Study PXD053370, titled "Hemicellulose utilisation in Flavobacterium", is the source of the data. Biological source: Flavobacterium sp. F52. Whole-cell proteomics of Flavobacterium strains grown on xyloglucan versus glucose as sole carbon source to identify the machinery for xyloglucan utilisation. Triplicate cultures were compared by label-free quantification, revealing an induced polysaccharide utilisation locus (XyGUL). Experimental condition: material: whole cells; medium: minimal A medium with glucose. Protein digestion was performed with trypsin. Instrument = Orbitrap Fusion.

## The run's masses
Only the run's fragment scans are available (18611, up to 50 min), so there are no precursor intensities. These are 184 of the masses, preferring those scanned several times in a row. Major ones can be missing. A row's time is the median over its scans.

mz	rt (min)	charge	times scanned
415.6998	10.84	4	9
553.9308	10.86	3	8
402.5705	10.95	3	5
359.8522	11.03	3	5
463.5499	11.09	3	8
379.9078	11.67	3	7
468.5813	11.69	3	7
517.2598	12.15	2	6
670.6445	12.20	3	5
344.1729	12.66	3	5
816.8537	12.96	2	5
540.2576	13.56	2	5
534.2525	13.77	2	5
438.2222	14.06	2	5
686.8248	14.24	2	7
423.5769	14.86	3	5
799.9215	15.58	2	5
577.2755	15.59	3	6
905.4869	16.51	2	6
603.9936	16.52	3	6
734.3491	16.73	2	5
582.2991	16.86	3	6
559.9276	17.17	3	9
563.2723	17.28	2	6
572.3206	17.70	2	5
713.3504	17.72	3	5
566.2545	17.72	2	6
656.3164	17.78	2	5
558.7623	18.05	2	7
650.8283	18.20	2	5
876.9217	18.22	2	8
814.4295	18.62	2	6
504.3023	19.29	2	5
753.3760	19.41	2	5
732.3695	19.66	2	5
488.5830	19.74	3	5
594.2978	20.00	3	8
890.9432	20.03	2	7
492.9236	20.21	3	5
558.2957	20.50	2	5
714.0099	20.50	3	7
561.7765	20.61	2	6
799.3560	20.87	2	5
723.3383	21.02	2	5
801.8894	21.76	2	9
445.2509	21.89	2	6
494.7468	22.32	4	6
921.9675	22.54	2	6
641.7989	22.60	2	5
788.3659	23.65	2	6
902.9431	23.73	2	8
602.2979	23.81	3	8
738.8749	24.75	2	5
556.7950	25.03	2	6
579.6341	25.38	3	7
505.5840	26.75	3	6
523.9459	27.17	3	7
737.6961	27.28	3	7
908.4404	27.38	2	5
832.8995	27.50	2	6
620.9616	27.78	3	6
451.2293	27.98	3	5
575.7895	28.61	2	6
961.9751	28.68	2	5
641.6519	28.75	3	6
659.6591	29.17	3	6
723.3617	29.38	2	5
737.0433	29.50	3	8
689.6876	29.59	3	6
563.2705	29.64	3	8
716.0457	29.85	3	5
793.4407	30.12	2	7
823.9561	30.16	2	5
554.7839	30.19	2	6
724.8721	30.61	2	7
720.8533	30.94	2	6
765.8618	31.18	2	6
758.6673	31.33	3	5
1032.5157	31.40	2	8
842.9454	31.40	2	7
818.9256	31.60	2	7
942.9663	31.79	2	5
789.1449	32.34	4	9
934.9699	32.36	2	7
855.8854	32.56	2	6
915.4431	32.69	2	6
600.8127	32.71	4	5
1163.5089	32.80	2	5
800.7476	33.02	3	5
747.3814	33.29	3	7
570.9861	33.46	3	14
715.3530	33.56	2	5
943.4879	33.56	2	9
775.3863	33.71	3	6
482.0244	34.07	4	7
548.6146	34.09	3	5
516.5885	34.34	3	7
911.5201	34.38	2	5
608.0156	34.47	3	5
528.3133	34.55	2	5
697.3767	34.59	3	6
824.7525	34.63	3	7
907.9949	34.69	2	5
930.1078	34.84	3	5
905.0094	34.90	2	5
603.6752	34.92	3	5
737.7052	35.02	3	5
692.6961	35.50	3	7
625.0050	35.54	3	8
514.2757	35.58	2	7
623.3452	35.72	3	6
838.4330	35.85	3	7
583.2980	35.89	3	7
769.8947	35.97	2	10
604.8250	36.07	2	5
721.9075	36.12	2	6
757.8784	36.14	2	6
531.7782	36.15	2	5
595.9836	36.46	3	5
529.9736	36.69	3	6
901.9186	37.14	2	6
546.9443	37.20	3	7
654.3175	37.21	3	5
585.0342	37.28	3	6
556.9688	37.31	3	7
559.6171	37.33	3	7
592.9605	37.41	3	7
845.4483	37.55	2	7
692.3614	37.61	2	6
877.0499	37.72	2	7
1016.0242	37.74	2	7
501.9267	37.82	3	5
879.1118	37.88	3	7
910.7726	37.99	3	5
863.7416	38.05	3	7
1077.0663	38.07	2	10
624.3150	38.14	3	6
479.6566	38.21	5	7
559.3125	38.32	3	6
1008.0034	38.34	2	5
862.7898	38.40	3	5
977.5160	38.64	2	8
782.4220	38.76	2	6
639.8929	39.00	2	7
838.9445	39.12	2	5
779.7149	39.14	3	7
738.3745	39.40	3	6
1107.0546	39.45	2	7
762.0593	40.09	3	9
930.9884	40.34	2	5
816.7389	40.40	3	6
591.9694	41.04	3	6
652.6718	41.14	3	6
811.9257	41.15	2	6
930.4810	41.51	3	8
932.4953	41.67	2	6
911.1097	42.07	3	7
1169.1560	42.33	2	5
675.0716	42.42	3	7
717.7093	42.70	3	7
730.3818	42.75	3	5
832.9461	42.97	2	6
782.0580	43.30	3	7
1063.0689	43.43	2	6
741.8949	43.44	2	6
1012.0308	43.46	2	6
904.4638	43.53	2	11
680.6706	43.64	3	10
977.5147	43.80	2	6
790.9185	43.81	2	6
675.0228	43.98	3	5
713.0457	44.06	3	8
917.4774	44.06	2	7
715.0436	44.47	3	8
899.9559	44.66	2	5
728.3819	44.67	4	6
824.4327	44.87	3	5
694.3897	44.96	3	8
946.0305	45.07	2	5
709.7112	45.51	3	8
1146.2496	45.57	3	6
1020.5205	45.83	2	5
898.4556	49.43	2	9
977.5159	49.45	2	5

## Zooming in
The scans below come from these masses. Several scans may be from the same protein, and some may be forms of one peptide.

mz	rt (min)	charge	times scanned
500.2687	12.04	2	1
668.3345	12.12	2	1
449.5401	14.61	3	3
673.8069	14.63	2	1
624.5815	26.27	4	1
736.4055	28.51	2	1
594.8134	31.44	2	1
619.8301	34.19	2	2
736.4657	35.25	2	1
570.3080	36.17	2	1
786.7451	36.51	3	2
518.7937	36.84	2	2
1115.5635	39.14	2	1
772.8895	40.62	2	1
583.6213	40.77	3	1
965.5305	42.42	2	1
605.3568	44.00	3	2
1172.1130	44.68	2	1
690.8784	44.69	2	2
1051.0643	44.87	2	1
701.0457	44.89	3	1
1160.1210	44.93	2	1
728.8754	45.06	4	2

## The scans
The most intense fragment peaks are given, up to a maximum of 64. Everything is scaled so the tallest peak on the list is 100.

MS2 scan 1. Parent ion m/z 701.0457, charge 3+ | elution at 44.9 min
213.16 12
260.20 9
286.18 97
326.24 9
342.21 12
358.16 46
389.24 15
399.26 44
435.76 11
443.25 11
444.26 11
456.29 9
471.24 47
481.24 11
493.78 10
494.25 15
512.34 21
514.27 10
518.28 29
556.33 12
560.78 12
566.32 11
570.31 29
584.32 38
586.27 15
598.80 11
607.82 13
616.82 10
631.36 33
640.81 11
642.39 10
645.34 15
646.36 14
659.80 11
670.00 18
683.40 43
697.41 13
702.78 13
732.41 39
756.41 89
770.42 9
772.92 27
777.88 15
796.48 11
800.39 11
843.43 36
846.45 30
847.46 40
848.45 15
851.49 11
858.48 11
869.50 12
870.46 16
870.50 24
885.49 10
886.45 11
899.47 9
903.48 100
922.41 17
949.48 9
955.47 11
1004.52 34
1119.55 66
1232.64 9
Interpreted peaks:
260.20 → y2
389.24 → y3
518.28 → y4
631.36 → y5
732.41 → y6
846.45 → y7
903.48 → y8
1004.52 → y9
1119.55 → y10
770.42 → b7
886.45 → y8-NH3
494.25 → y9-NH3++
326.24 → int. IVI
358.16 → int. IED
471.24 → int. IEDI
Proposed peptide: TVIVIEDIVDTGNTIEELK, 0.85; alternatively TVIVIEDVIDTGNTIEELK, 0.15
Protein: a variant or close relative of Hypoxanthine phosphoribosyltransferase (NU08_3144, A0A444VWI0, Flavobacterium anhuiense)

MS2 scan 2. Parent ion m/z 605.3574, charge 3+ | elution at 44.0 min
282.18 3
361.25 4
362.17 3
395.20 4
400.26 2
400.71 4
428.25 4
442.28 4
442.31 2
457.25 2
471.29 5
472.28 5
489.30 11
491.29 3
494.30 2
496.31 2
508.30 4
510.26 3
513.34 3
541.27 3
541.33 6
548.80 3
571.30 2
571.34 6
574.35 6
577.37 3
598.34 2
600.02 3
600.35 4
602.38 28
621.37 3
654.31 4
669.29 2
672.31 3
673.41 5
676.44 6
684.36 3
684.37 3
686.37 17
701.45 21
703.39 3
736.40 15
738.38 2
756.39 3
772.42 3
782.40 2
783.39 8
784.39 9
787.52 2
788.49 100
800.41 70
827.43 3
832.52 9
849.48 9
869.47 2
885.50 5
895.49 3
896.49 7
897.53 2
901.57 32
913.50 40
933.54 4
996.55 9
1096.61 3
Interpreted peaks:
361.25 → y3
489.30 → y4
602.38 → y5
701.45 → y6
788.49 → y7
901.57 → y8
571.34 → b5
686.37 → b6
800.41 → b7
400.71 → b7++
913.50 → b8
457.25 → b8++
471.29 → y4-H2O
472.28 → y4-NH3
442.28 → y8-H2O++
782.40 → b7-H2O
783.39 → b7-NH3
895.49 → b8-H2O
548.80 → b10-NH3++
598.34 → b11-NH3++
772.42 → a7
885.50 → a8
428.25 → int. NILS
Proposed peptide: KLSIEDNILSVLQLTK, 0.99
Protein: ABC transporter-like protein (lptB_1, A0A1G5JCM5, Flavobacterium anhuiense)
Looks chimeric with: DVFIDLLGYR (2+, m/z 605.82): b3 362.17, y3 395.20, y5 621.37, y6 736.40, y7 849.48, y8 996.55

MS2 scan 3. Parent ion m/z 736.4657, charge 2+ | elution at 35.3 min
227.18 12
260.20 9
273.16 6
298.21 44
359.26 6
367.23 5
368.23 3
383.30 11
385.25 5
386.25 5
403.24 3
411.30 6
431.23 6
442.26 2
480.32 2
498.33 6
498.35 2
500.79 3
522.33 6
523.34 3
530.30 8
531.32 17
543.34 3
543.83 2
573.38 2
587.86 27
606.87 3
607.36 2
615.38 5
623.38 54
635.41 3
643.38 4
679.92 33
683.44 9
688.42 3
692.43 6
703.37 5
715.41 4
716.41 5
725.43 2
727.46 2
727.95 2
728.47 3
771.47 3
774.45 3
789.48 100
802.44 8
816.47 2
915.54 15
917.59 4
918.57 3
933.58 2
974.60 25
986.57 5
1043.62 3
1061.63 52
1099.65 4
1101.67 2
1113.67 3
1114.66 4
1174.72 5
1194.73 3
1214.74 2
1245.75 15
Interpreted peaks:
260.20 → y2
359.26 → y3
522.33 → y4
635.41 → y5
692.43 → y6
789.48 → y7
917.59 → y8
974.60 → y9
1061.63 → y10
531.32 → y10++
1174.72 → y11
587.86 → y11++
1245.75 → y12
623.38 → y12++
679.92 → y13++
227.18 → b2
298.21 → b3
411.30 → b4
498.33 → b5
683.44 → b7
1113.67 → b11
606.87 → b12++
1043.62 → y10-H2O
480.32 → b5-H2O
933.58 → b10-NH3
1194.73 → b12-H2O
383.30 → a4
727.46 → p-H2O++
727.95 → p-NH3++
273.16 → int. SGK
385.25 → int. LAIS
431.23 → int. PGLY
530.30 → int. PGLYV
643.38 → int. PGLYVL
1114.66 → b11 13C
Proposed peptide: ILAISGKPGLYVLK, 0.99

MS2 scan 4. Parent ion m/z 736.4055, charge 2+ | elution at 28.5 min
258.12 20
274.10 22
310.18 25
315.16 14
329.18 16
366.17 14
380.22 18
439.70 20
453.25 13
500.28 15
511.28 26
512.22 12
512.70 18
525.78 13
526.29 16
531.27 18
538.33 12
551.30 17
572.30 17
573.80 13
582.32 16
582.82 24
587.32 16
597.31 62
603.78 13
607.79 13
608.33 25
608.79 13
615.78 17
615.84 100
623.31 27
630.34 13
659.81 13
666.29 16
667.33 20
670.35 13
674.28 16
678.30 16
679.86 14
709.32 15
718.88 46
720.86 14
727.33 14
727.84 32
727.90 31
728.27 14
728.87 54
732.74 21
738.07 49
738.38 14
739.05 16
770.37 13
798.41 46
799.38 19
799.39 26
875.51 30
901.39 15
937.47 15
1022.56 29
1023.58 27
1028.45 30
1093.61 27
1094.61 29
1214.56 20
Interpreted peaks:
310.18 → y2
875.51 → y7
1022.56 → y8
1093.61 → y9
615.84 → y10++
679.86 → y11++
597.31 → b5
727.90 → p-NH3++
453.25 → int. PNQL
1094.61 → y9 13C
Proposed peptide: LQHAFPNQLLYK, 0.99
Protein: Ferrous iron transport protein B (NU08_2883, A0A444VWM2, Flavobacterium anhuiense)

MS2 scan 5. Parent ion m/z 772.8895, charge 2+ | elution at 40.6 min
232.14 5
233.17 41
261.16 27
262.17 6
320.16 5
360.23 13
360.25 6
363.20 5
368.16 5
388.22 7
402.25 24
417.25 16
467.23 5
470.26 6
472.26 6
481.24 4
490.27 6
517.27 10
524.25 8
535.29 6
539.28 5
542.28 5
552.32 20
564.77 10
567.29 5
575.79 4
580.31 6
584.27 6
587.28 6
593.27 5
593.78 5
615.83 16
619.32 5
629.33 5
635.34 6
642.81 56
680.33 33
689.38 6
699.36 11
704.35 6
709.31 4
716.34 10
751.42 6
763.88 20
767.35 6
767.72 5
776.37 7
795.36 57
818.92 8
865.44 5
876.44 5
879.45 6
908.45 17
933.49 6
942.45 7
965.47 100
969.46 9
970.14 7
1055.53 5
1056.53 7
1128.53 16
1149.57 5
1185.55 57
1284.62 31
Interpreted peaks:
232.14 → y2
402.25 → y4
517.27 → y5
680.33 → y6
795.36 → y7
908.45 → y8
965.47 → y9
1128.53 → y10
564.77 → y10++
1185.55 → y11
593.27 → y11++
1284.62 → y12
642.81 → y12++
699.36 → y13++
261.16 → b2
360.23 → b3
417.25 → b4
580.31 → b5
865.44 → b8
584.27 → y11-H2O++
619.32 → b6-H2O
233.17 → a2
552.32 → a5
763.88 → p-H2O++
320.16 → int. VGY
593.78 → y11++ 13C
Proposed peptide: FIVGYGLDYDGLGR, 0.99
Protein: Hypoxanthine phosphoribosyltransferase (NU08_3144, A0A444VWI0, Flavobacterium anhuiense)

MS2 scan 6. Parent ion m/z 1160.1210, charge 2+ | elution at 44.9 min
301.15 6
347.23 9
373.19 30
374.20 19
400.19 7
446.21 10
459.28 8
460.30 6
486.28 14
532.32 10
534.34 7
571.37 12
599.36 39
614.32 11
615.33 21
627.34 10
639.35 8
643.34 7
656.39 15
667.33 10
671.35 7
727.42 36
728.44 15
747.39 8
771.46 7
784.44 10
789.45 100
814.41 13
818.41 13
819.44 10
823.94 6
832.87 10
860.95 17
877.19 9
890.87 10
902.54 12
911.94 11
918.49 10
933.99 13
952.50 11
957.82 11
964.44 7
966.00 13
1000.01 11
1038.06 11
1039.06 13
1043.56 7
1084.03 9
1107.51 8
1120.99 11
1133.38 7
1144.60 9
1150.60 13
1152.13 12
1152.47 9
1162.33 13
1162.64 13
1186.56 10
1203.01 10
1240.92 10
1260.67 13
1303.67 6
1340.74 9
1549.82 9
Interpreted peaks:
347.23 → y3
789.45 → y7
902.54 → y8
860.95 → y15++
1038.06 → y18++
373.19 → b3
486.28 → b4
599.36 → b5
727.42 → b6
784.44 → b7
1303.67 → b11
1043.56 → b9-NH3
571.37 → a5
Proposed peptide: IMQLLQGYLDQNIPMTLISK, 0.99

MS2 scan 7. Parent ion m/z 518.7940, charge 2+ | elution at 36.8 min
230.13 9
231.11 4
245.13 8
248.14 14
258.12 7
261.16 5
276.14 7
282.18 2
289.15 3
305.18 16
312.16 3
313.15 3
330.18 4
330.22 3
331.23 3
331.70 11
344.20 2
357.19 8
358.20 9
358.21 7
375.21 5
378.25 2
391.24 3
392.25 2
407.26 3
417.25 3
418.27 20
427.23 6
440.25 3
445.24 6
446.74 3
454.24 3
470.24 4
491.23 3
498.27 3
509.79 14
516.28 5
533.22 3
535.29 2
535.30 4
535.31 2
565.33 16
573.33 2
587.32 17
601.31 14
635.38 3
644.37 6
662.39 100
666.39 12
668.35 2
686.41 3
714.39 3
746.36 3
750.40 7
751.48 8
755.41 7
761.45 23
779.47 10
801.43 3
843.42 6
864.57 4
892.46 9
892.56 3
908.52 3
Interpreted peaks:
305.18 → y3
418.27 → y4
565.33 → y5
662.39 → y6
331.70 → y6++
761.45 → y7
908.52 → y8
276.14 → b2
375.21 → b3
644.37 → y6-H2O
258.12 → b2-H2O
357.19 → b3-H2O
454.24 → b4-H2O
601.31 → b5-H2O
714.39 → b6-H2O
801.43 → b7-H2O
248.14 → a2
509.79 → p-H2O++
261.16 → int. FI
344.20 → int. FVP
358.21 → int. PFI
445.24 → int. PFIS
516.28 → int. PFISA
Proposed peptide: QFVPFISAK, 0.99
Protein: Hypoxanthine phosphoribosyltransferase (NU08_3144, A0A444VWI0, Flavobacterium anhuiense)

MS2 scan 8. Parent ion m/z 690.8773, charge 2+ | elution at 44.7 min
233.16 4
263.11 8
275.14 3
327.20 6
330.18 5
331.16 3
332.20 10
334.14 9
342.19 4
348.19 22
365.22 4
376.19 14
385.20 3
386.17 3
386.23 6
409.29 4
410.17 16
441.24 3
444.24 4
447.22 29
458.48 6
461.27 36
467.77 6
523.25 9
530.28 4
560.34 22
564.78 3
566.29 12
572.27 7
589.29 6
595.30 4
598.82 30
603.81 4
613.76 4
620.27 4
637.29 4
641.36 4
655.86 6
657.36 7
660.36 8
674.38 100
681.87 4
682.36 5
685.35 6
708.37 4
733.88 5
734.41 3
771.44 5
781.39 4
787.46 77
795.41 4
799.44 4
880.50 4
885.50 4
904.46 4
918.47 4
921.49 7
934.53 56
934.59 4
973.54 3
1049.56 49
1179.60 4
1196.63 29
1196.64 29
Interpreted peaks:
348.19 → y3
461.27 → y4
560.34 → y5
674.38 → y6
787.46 → y7
934.53 → y8
467.77 → y8++
1049.56 → y9
1196.63 → y10
598.82 → y10++
332.20 → b3
447.22 → b4
330.18 → y3-H2O
331.16 → y3-NH3
444.24 → y4-NH3
657.36 → y6-NH3
1179.60 → y10-NH3
681.87 → p-H2O++
682.36 → p-NH3++
327.20 → int. INV
376.19 → int. LFD
410.17 → int. FDF
441.24 → int. NVLN
523.25 → int. LFDF
Proposed peptide: ALFDFINVLNSK, 0.99

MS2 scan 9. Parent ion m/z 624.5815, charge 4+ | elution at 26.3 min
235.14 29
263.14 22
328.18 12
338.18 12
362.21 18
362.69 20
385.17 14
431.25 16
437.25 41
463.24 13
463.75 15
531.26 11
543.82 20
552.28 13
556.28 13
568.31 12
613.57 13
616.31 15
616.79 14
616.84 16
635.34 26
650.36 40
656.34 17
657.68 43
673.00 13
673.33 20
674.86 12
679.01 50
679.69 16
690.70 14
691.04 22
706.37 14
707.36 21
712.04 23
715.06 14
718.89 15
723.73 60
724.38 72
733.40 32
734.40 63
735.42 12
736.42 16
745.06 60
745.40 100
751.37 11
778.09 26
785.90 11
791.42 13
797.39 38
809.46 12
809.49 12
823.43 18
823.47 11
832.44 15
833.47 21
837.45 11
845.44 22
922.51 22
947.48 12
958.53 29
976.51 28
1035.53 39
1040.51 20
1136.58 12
Interpreted peaks:
338.18 → y2
437.25 → y3
650.36 → y5
797.39 → y6
463.24 → y7++
1040.51 → y8
556.28 → y9++
656.34 → y11++
785.90 → y14++
679.01 → y18+++
712.04 → y19+++
745.06 → y20+++
778.09 → y21+++
263.14 → b2
362.21 → b3
733.40 → y6-CH4SO
431.25 → y7-CH4SO++
976.51 → y8-CH4SO
235.14 → a2
832.44 → p+++
552.28 → int. PRPNS
463.75 → y7++ 13C
745.40 → y20+++ 13C
Proposed peptide: YVVVPRPNSATISADKM(+15.99)NVVYR, 0.99
Protein: Gliding motility protein GldM (gldM, A0AA94F0J7, Flavobacterium columnare)
Looks chimeric with: ITSDVVEVYPK (2+, m/z 625.34): y5 635.34, y6 734.40, y7 833.47, y9 1035.53, y10 1136.58

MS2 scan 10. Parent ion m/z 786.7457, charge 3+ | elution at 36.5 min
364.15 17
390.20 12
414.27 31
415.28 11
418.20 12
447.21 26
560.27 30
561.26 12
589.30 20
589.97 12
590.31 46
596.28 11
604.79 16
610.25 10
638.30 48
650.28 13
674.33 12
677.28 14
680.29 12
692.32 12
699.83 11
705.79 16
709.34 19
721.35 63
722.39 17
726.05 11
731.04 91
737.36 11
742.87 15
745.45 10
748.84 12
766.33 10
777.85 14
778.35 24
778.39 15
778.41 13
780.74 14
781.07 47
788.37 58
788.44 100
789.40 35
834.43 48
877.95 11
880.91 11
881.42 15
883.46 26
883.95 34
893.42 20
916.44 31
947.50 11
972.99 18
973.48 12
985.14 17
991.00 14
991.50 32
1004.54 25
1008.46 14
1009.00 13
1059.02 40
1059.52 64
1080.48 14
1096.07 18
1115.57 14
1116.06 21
Interpreted peaks:
1080.48 → y10
604.79 → y11++
742.87 → y13++
880.91 → y15++
916.44 → y16++
1059.02 → y19++
1115.57 → y20++
414.27 → b4
745.45 → b7
972.99 → b17++
596.28 → y11-NH3++
780.74 → p-H2O+++
781.07 → p-NH3+++
1059.52 → y19++ 13C
Proposed peptide: KITALAFEYIKDEDGSYPAVK, 0.99
Protein: alanine dehydrogenase (SAMN02927916_2078, A0ABY0LNL3, Flavobacterium anhuiense)

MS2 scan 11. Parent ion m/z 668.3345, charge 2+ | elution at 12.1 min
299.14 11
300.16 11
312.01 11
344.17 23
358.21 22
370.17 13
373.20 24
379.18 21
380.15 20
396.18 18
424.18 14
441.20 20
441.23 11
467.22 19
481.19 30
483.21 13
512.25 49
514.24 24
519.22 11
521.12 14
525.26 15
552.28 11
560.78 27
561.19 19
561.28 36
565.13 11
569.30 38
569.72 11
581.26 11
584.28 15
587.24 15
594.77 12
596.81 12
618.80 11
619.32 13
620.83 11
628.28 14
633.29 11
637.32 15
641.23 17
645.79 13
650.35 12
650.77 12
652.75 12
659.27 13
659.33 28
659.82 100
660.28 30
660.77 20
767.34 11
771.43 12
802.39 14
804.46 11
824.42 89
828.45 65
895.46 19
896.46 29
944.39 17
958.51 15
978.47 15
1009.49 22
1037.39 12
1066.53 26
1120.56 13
Interpreted peaks:
358.21 → y3
569.30 → y5
824.42 → y8
895.46 → y9
1009.49 → y10
1066.53 → y11
584.28 → y12++
441.20 → b5
512.25 → b6
978.47 → b11
552.28 → y5-NH3
525.26 → y11-NH3++
424.18 → b5-NH3
659.33 → p-H2O++
659.82 → p-NH3++
370.17 → int. GTPN
467.22 → int. PGTPN
Proposed peptide: PATGNAPGTPNPNK, 0.99

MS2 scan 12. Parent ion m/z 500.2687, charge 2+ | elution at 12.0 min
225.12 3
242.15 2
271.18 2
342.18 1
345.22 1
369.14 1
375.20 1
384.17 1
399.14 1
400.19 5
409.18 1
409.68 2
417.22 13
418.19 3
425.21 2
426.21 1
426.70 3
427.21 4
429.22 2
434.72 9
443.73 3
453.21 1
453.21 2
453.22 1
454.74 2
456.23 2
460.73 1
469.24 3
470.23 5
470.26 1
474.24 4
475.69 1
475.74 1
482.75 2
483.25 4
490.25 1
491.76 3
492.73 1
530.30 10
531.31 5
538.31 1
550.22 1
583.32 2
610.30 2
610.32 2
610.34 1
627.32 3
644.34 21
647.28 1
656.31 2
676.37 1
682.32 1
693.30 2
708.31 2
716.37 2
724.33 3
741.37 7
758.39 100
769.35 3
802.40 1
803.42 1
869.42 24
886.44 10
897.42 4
Interpreted peaks:
417.22 → y3
530.30 → y4
644.34 → y5
758.39 → y6
886.44 → y7
443.73 → y7++
242.15 → b2
470.23 → b4
583.32 → b5
400.19 → y3-NH3
627.32 → y5-NH3
741.37 → y6-NH3
869.42 → y7-NH3
225.12 → b2-NH3
453.21 → b4-NH3
491.76 → p-NH3++
342.18 → int. NNL
Proposed peptide: LQNNLNQR, 0.99
Protein: alanine dehydrogenase (SAMN02927916_2078, A0ABY0LNL3, Flavobacterium anhuiense)

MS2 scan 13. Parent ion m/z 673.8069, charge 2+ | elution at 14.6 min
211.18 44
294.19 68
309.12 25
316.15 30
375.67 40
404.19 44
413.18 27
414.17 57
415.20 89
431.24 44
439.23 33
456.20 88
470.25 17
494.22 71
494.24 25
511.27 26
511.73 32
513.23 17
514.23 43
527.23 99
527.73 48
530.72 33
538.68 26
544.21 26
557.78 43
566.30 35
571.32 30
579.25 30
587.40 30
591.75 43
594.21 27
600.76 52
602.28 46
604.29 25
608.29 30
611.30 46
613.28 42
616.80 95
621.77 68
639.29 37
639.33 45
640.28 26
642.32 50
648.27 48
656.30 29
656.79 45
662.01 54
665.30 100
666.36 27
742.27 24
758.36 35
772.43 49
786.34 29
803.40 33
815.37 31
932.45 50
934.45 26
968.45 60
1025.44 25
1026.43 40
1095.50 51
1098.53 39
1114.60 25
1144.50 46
Interpreted peaks:
431.24 → y3
803.40 → y7
932.45 → y8
1095.50 → y9
616.80 → y10++
544.21 → b4
600.76 → b10++
470.25 → y4-H2O
608.29 → y10-NH3++
742.27 → b6-H2O
591.75 → b10-H2O++
665.30 → p-NH3++
316.15 → int. SEV
Proposed peptide: NHYESEVGHFK, 0.99
Protein: tRNA uridine(34) hydroxylase (moeZ_2, A0AAC9D181, Flavobacterium anhuiense)

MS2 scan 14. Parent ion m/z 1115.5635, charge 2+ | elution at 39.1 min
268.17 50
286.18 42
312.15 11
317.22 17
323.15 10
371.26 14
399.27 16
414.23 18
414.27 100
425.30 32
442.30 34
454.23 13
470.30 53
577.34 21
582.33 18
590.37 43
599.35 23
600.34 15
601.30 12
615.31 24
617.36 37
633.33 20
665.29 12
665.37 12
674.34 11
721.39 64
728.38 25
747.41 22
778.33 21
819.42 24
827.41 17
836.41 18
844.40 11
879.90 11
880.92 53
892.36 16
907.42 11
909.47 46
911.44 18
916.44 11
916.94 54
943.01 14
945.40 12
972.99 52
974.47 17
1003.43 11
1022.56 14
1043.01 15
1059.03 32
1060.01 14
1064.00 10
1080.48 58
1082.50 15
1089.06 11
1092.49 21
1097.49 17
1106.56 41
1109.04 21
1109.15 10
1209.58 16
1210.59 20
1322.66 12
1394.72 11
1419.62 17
Against scan 10, this peptide measures about 128.10 Da lighter. Shared peaks include that scan's y10, y15++, y16++ and y19++. Shifted by that mass: scan 10's b7 to 617.36 (b6 here).
Interpreted peaks:
317.22 → y3
414.27 → y4
577.34 → y5
721.39 → y7
836.41 → y8
1080.48 → y10
880.92 → y15++
916.44 → y16++
972.99 → y17++
1059.03 → y19++
286.18 → b3
470.30 → b5
617.36 → b6
909.47 → b8
1022.56 → b9
1394.72 → b12
827.41 → b15++
268.17 → b3-H2O
599.35 → b6-H2O
442.30 → a5
1106.56 → p-H2O++
Proposed peptide: ITALAFEYIKDEDGSYPAVK, 0.99
Protein: alanine dehydrogenase (SAMN02927916_2078, A0ABY0LNL3, Flavobacterium anhuiense)

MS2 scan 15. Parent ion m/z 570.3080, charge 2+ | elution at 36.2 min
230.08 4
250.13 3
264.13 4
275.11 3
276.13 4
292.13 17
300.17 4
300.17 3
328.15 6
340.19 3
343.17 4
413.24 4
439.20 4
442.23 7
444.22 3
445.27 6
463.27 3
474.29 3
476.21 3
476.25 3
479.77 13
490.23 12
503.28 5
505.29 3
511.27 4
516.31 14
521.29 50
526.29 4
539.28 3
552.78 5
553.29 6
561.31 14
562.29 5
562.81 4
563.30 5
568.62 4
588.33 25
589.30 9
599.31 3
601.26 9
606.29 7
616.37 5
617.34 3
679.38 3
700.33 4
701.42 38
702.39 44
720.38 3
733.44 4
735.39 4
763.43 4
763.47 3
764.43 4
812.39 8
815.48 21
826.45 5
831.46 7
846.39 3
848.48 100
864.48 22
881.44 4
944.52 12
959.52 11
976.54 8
Interpreted peaks:
474.29 → y4
588.33 → y5
701.42 → y6
848.48 → y7
976.54 → y8
292.13 → b2
439.20 → b3
831.46 → y7-NH3
959.52 → y8-NH3
479.77 → y8-H2O++
264.13 → a2
561.31 → p-H2O++
276.13 → int. QF
442.23 → int. INDV
490.23 → int. FIND
Proposed peptide: YQFINDVLK, 0.99
Protein: Ferrous iron transport protein B (NU08_2883, A0A444VWM2, Flavobacterium anhuiense)

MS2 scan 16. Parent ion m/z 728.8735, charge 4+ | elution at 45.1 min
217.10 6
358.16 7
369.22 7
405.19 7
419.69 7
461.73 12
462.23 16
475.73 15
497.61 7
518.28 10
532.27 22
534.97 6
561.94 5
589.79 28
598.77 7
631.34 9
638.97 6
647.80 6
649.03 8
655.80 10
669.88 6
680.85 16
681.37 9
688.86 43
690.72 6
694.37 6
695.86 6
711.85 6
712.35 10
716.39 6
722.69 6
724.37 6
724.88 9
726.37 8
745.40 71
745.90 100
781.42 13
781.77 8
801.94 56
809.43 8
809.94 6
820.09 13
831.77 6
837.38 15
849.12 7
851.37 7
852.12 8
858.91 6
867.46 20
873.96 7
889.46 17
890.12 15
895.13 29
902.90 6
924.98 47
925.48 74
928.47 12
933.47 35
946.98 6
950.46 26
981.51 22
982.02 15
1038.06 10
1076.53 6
Interpreted peaks:
694.37 → y6
631.34 → y11++
688.86 → y12++
745.40 → y13++
801.94 → y14++
534.97 → y14+++
867.46 → y15++
924.98 → y16++
981.51 → y17++
1038.06 → y18++
852.12 → y22+++
895.13 → y23+++
358.16 → b3
837.38 → b7
950.46 → b8
475.73 → b8++
532.27 → b9++
589.79 → b10++
711.85 → b12++
933.47 → b16++
724.37 → p-NH3++++
712.35 → b12++ 13C
745.90 → y13++ 13C
925.48 → y16++ 13C
Proposed peptide: LDEVDHQILDMLIDNTRVPFTDIAK selected as M+1, 0.90
Protein: AsnC family transcriptional regulator (asnC_4, A0A1G5FPL7, Flavobacterium anhuiense)

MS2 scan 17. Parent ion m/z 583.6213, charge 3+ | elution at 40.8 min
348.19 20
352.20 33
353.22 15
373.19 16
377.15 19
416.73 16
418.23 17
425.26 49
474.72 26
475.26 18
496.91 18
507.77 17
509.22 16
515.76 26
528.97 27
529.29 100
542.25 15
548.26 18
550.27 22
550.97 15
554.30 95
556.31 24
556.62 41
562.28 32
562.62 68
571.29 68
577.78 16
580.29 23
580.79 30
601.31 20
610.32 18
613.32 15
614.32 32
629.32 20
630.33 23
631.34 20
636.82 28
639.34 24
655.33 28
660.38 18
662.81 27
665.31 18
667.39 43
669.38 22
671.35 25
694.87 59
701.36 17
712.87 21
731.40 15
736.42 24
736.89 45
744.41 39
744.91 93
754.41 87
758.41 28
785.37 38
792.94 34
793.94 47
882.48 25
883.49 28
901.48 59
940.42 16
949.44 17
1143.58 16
Interpreted peaks:
425.26 → y3
554.30 → y4
667.39 → y5
754.41 → y6
901.48 → y7
515.76 → y8++
580.29 → y9++
636.82 → y10++
736.89 → y12++
736.42 → y6-H2O
883.49 → y7-H2O
571.29 → y9-H2O++
655.33 → b6-CH4SO
348.19 → int. FSL
Proposed peptide: M(+15.99)ESLIEEFSLEHIR, 0.99
Protein: ABC transporter-like protein (lptB_1, A0A1G5JCM5, Flavobacterium anhuiense)

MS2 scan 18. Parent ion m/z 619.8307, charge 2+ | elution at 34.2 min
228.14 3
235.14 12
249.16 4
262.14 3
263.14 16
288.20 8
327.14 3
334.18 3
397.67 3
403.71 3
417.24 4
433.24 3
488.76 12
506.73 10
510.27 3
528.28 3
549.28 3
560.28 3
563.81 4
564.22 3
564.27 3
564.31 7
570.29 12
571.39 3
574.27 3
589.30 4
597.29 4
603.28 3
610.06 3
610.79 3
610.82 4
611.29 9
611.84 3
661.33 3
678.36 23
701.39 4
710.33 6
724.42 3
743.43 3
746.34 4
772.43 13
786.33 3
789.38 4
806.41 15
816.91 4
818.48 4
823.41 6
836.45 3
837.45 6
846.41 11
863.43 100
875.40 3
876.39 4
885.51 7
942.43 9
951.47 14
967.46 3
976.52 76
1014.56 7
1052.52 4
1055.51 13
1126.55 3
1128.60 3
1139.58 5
Interpreted peaks:
288.20 → y2
417.24 → y3
564.31 → y4
678.36 → y5
806.41 → y6
403.71 → y6++
863.43 → y7
976.52 → y8
488.76 → y8++
1139.58 → y9
570.29 → y9++
263.14 → b2
433.24 → b4
661.33 → y5-NH3
789.38 → y6-NH3
846.41 → y7-NH3
235.14 → a2
610.82 → p-H2O++
334.18 → int. YLG
Proposed peptide: VYLGQNFELR, 0.99
Protein: ABC transporter-like protein (lptB_1, A0A1G5JCM5, Flavobacterium anhuiense)

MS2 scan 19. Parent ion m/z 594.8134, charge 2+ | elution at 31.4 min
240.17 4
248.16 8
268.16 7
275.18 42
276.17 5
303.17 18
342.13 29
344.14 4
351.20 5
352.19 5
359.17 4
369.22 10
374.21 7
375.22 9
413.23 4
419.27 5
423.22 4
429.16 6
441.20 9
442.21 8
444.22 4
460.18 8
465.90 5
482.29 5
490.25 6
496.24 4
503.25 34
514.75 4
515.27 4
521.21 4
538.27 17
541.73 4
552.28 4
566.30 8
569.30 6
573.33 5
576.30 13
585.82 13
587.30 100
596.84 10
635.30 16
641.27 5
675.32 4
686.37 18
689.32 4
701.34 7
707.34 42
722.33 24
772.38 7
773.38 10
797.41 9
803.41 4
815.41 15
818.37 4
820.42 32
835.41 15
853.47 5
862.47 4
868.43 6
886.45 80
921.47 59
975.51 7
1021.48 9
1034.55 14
Interpreted peaks:
248.16 → y2
576.30 → y5
707.34 → y6
820.42 → y7
921.47 → y8
1034.55 → y9
566.30 → y10++
268.16 → b3
369.22 → b4
482.29 → b5
689.32 → y6-H2O
351.20 → b4-H2O
240.17 → a3
585.82 → p-H2O++
460.18 → int. MDVN
Proposed peptide: GPLTIMDVNTK, 0.90

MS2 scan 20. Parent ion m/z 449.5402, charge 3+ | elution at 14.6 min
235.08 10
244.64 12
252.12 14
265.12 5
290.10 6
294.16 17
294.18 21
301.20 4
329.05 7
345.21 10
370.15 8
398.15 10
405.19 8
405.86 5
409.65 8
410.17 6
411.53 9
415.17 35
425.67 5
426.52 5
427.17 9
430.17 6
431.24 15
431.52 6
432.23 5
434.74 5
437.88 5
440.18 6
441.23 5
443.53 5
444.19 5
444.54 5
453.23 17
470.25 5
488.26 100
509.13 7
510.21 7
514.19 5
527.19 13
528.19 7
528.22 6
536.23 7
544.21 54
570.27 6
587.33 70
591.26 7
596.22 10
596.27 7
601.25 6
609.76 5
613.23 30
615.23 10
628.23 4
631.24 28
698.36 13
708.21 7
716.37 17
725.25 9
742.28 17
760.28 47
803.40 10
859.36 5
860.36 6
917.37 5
The same neutral mass as scan 13, in a different charge state and at about the same time. Shared peaks include scan 13's b4, y3 and y7.
Interpreted peaks:
294.18 → y2
431.24 → y3
488.26 → y4
244.64 → y4++
587.33 → y5
716.37 → y6
803.40 → y7
411.53 → y10+++
415.17 → b3
544.21 → b4
631.24 → b5
760.28 → b6
859.36 → b7
698.36 → y6-H2O
235.08 → b2-NH3
398.15 → b3-NH3
527.19 → b4-NH3
613.23 → b5-H2O
742.28 → b6-H2O
443.53 → p-H2O+++
294.16 → int. VGH
Proposed peptide: NHYESEVGHFK, 0.99
Protein: tRNA uridine(34) hydroxylase (moeZ_2, A0AAC9D181, Flavobacterium anhuiense)

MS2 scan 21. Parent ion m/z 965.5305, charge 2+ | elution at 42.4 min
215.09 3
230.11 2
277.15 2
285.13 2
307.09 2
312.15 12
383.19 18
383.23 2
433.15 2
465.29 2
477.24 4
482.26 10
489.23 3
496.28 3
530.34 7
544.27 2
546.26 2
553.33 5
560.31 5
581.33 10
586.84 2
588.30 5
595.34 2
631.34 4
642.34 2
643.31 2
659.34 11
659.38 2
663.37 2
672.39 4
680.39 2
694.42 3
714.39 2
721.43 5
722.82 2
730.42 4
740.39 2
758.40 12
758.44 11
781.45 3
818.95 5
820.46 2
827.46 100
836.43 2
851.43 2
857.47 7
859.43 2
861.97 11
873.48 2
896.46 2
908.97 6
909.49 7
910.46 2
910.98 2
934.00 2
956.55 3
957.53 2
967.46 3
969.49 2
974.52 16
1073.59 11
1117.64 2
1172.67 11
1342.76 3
Interpreted peaks:
530.34 → y4
659.38 → y5
758.44 → y6
873.48 → y7
974.52 → y8
1073.59 → y9
1172.67 → y10
586.84 → y10++
1342.76 → y12
721.43 → y13++
827.46 → y15++
277.15 → b2
489.23 → b4
588.30 → b5
659.34 → b6
758.40 → b7
857.47 → b8
956.55 → b9
663.37 → y12-NH3++
818.95 → y15-NH3++
740.39 → b7-H2O
560.31 → a5
312.15 → int. PDV
383.19 → int. PDVA
482.26 → int. PDVAV
581.33 → int. PDVAVV
Proposed peptide: LYPDVAVVVTDVENLKR, 0.99
Protein: Ferrous iron transport protein B (NU08_2883, A0A444VWM2, Flavobacterium anhuiense)

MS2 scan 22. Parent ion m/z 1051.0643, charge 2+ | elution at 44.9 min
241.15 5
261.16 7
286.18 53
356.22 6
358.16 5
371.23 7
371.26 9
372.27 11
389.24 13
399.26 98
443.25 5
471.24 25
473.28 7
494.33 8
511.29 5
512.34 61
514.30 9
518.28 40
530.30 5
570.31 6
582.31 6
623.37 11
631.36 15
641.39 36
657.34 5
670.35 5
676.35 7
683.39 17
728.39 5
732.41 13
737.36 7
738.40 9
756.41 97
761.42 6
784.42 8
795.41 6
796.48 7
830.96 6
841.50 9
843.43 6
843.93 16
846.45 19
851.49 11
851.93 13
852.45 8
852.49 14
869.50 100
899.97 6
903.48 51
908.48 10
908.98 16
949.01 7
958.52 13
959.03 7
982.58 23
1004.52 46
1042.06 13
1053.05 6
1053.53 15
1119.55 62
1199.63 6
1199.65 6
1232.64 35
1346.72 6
Interpreted peaks:
389.24 → y3
518.28 → y4
631.36 → y5
732.41 → y6
846.45 → y7
903.48 → y8
1004.52 → y9
1119.55 → y10
1232.64 → y11
869.50 → b8
982.58 → b9
371.23 → y3-H2O
657.34 → y12-H2O++
851.49 → b8-H2O
841.50 → a8
1042.06 → p-H2O++
358.16 → int. IED
Proposed peptide: TVIVIEDVIDTGNTIEELK, 0.55; alternatively TVIVIEDIVDTGNTIEELK, 0.20; alternatively something else, 0.25

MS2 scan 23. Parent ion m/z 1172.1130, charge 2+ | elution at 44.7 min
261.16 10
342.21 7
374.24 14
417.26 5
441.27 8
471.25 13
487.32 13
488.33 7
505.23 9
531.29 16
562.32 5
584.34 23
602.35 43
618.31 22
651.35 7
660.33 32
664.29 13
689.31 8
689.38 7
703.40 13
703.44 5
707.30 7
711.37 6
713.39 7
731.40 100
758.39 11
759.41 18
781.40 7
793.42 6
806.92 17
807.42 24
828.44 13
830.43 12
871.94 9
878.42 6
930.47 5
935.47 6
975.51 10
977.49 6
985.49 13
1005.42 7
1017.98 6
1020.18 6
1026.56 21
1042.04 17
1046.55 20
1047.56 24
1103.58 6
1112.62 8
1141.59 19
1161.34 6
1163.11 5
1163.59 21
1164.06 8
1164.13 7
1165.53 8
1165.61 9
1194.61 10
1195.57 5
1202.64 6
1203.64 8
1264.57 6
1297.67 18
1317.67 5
Interpreted peaks:
531.29 → y4
660.33 → y5
759.41 → y6
830.43 → y7
1026.56 → y9
1141.59 → y10
1297.67 → y12
758.39 → y14++
806.92 → y15++
985.49 → y18++
1042.04 → y19++
261.16 → b2
374.24 → b3
487.32 → b4
602.35 → b5
731.40 → b6
828.44 → b7
975.51 → b8
1046.55 → b9
1103.58 → b10
1202.64 → b11
1317.67 → b12
584.34 → b5-H2O
713.39 → b6-H2O
703.40 → a6
1163.11 → p-H2O++
1163.59 → p-NH3++
471.25 → int. LLDE
807.42 → y15++ 13C
1047.56 → b9 13C
1203.64 → b11 13C
Proposed peptide: FILLDEPFAGVDPVAVEDIQR, 0.99
Protein: ABC transporter-like protein (lptB_1, A0A1G5JCM5, Flavobacterium anhuiense)

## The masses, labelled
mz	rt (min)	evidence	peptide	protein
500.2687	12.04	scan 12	LQNNLNQR	alanine dehydrogenase (A0ABY0LNL3)
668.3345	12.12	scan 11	PATGNAPGTPNPNK	-
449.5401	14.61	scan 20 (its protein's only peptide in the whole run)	NHYESEVGHFK	tRNA uridine(34) hydroxylase (A0AAC9D181) (rests on one peptide)
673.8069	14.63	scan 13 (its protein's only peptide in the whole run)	NHYESEVGHFK	tRNA uridine(34) hydroxylase (A0AAC9D181) (rests on one peptide)
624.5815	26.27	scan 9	YVVVPRPNSATISADKM(+15.99)NVVYR	gldM
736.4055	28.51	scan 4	LQHAFPNQLLYK	Ferrous iron transport protein B (A0A444VWM2)
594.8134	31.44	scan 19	GPLTIMDVNTK	-
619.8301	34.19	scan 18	VYLGQNFELR	ABC transporter-like protein (A0A1G5JCM5)
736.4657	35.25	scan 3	ILAISGKPGLYVLK	-
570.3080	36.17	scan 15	YQFINDVLK	Ferrous iron transport protein B (A0A444VWM2)
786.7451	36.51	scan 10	KITALAFEYIKDEDGSYPAVK	alanine dehydrogenase (A0ABY0LNL3)
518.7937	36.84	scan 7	QFVPFISAK	Hypoxanthine phosphoribosyltransferase (A0A444VWI0)
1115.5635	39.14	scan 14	ITALAFEYIKDEDGSYPAVK	alanine dehydrogenase (A0ABY0LNL3)
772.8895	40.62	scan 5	FIVGYGLDYDGLGR	Hypoxanthine phosphoribosyltransferase (A0A444VWI0)
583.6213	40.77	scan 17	M(+15.99)ESLIEEFSLEHIR	ABC transporter-like protein (A0A1G5JCM5)
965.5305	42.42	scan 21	LYPDVAVVVTDVENLKR	Ferrous iron transport protein B (A0A444VWM2)
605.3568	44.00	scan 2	KLSIEDNILSVLQLTK	ABC transporter-like protein (A0A1G5JCM5)
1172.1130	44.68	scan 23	FILLDEPFAGVDPVAVEDIQR	ABC transporter-like protein (A0A1G5JCM5)
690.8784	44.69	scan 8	ALFDFINVLNSK	-
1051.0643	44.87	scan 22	TVIVIEDVIDTGNTIEELK (uncertain)	-
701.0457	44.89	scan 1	TVIVIEDIVDTGNTIEELK	a variant or close relative of Hypoxanthine phosphoribosyltransferase (A0A444VWI0)
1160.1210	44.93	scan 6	IMQLLQGYLDQNIPMTLISK	-
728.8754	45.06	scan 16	LDEVDHQILDMLIDNTRVPFTDIAK selected as M+1	AsnC family transcriptional regulator (A0A1G5FPL7)

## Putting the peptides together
- Scans 1, 5 and 7: 3 peptides of Hypoxanthine phosphoribosyltransferase (NU08_3144, A0A444VWI0, Flavobacterium anhuiense) or of its close relatives.
- Scans 2, 17, 18 and 23: 4 peptides of ABC transporter-like protein (lptB_1, A0A1G5JCM5, Flavobacterium anhuiense). These scans cover residues 91-106, 116-129, 156-176 and 231-240 of its 246 residues.
- Scans 4, 15 and 21: 3 peptides of Ferrous iron transport protein B (NU08_2883, A0A444VWM2, Flavobacterium anhuiense). These scans cover residues 87-103, 191-202 and 244-252 of its 699 residues.
- Scans 10, 12 and 14: 3 peptides of alanine dehydrogenase (SAMN02927916_2078, A0ABY0LNL3, Flavobacterium anhuiense). These scans cover residues 139-159 and 235-242 of its 399 residues.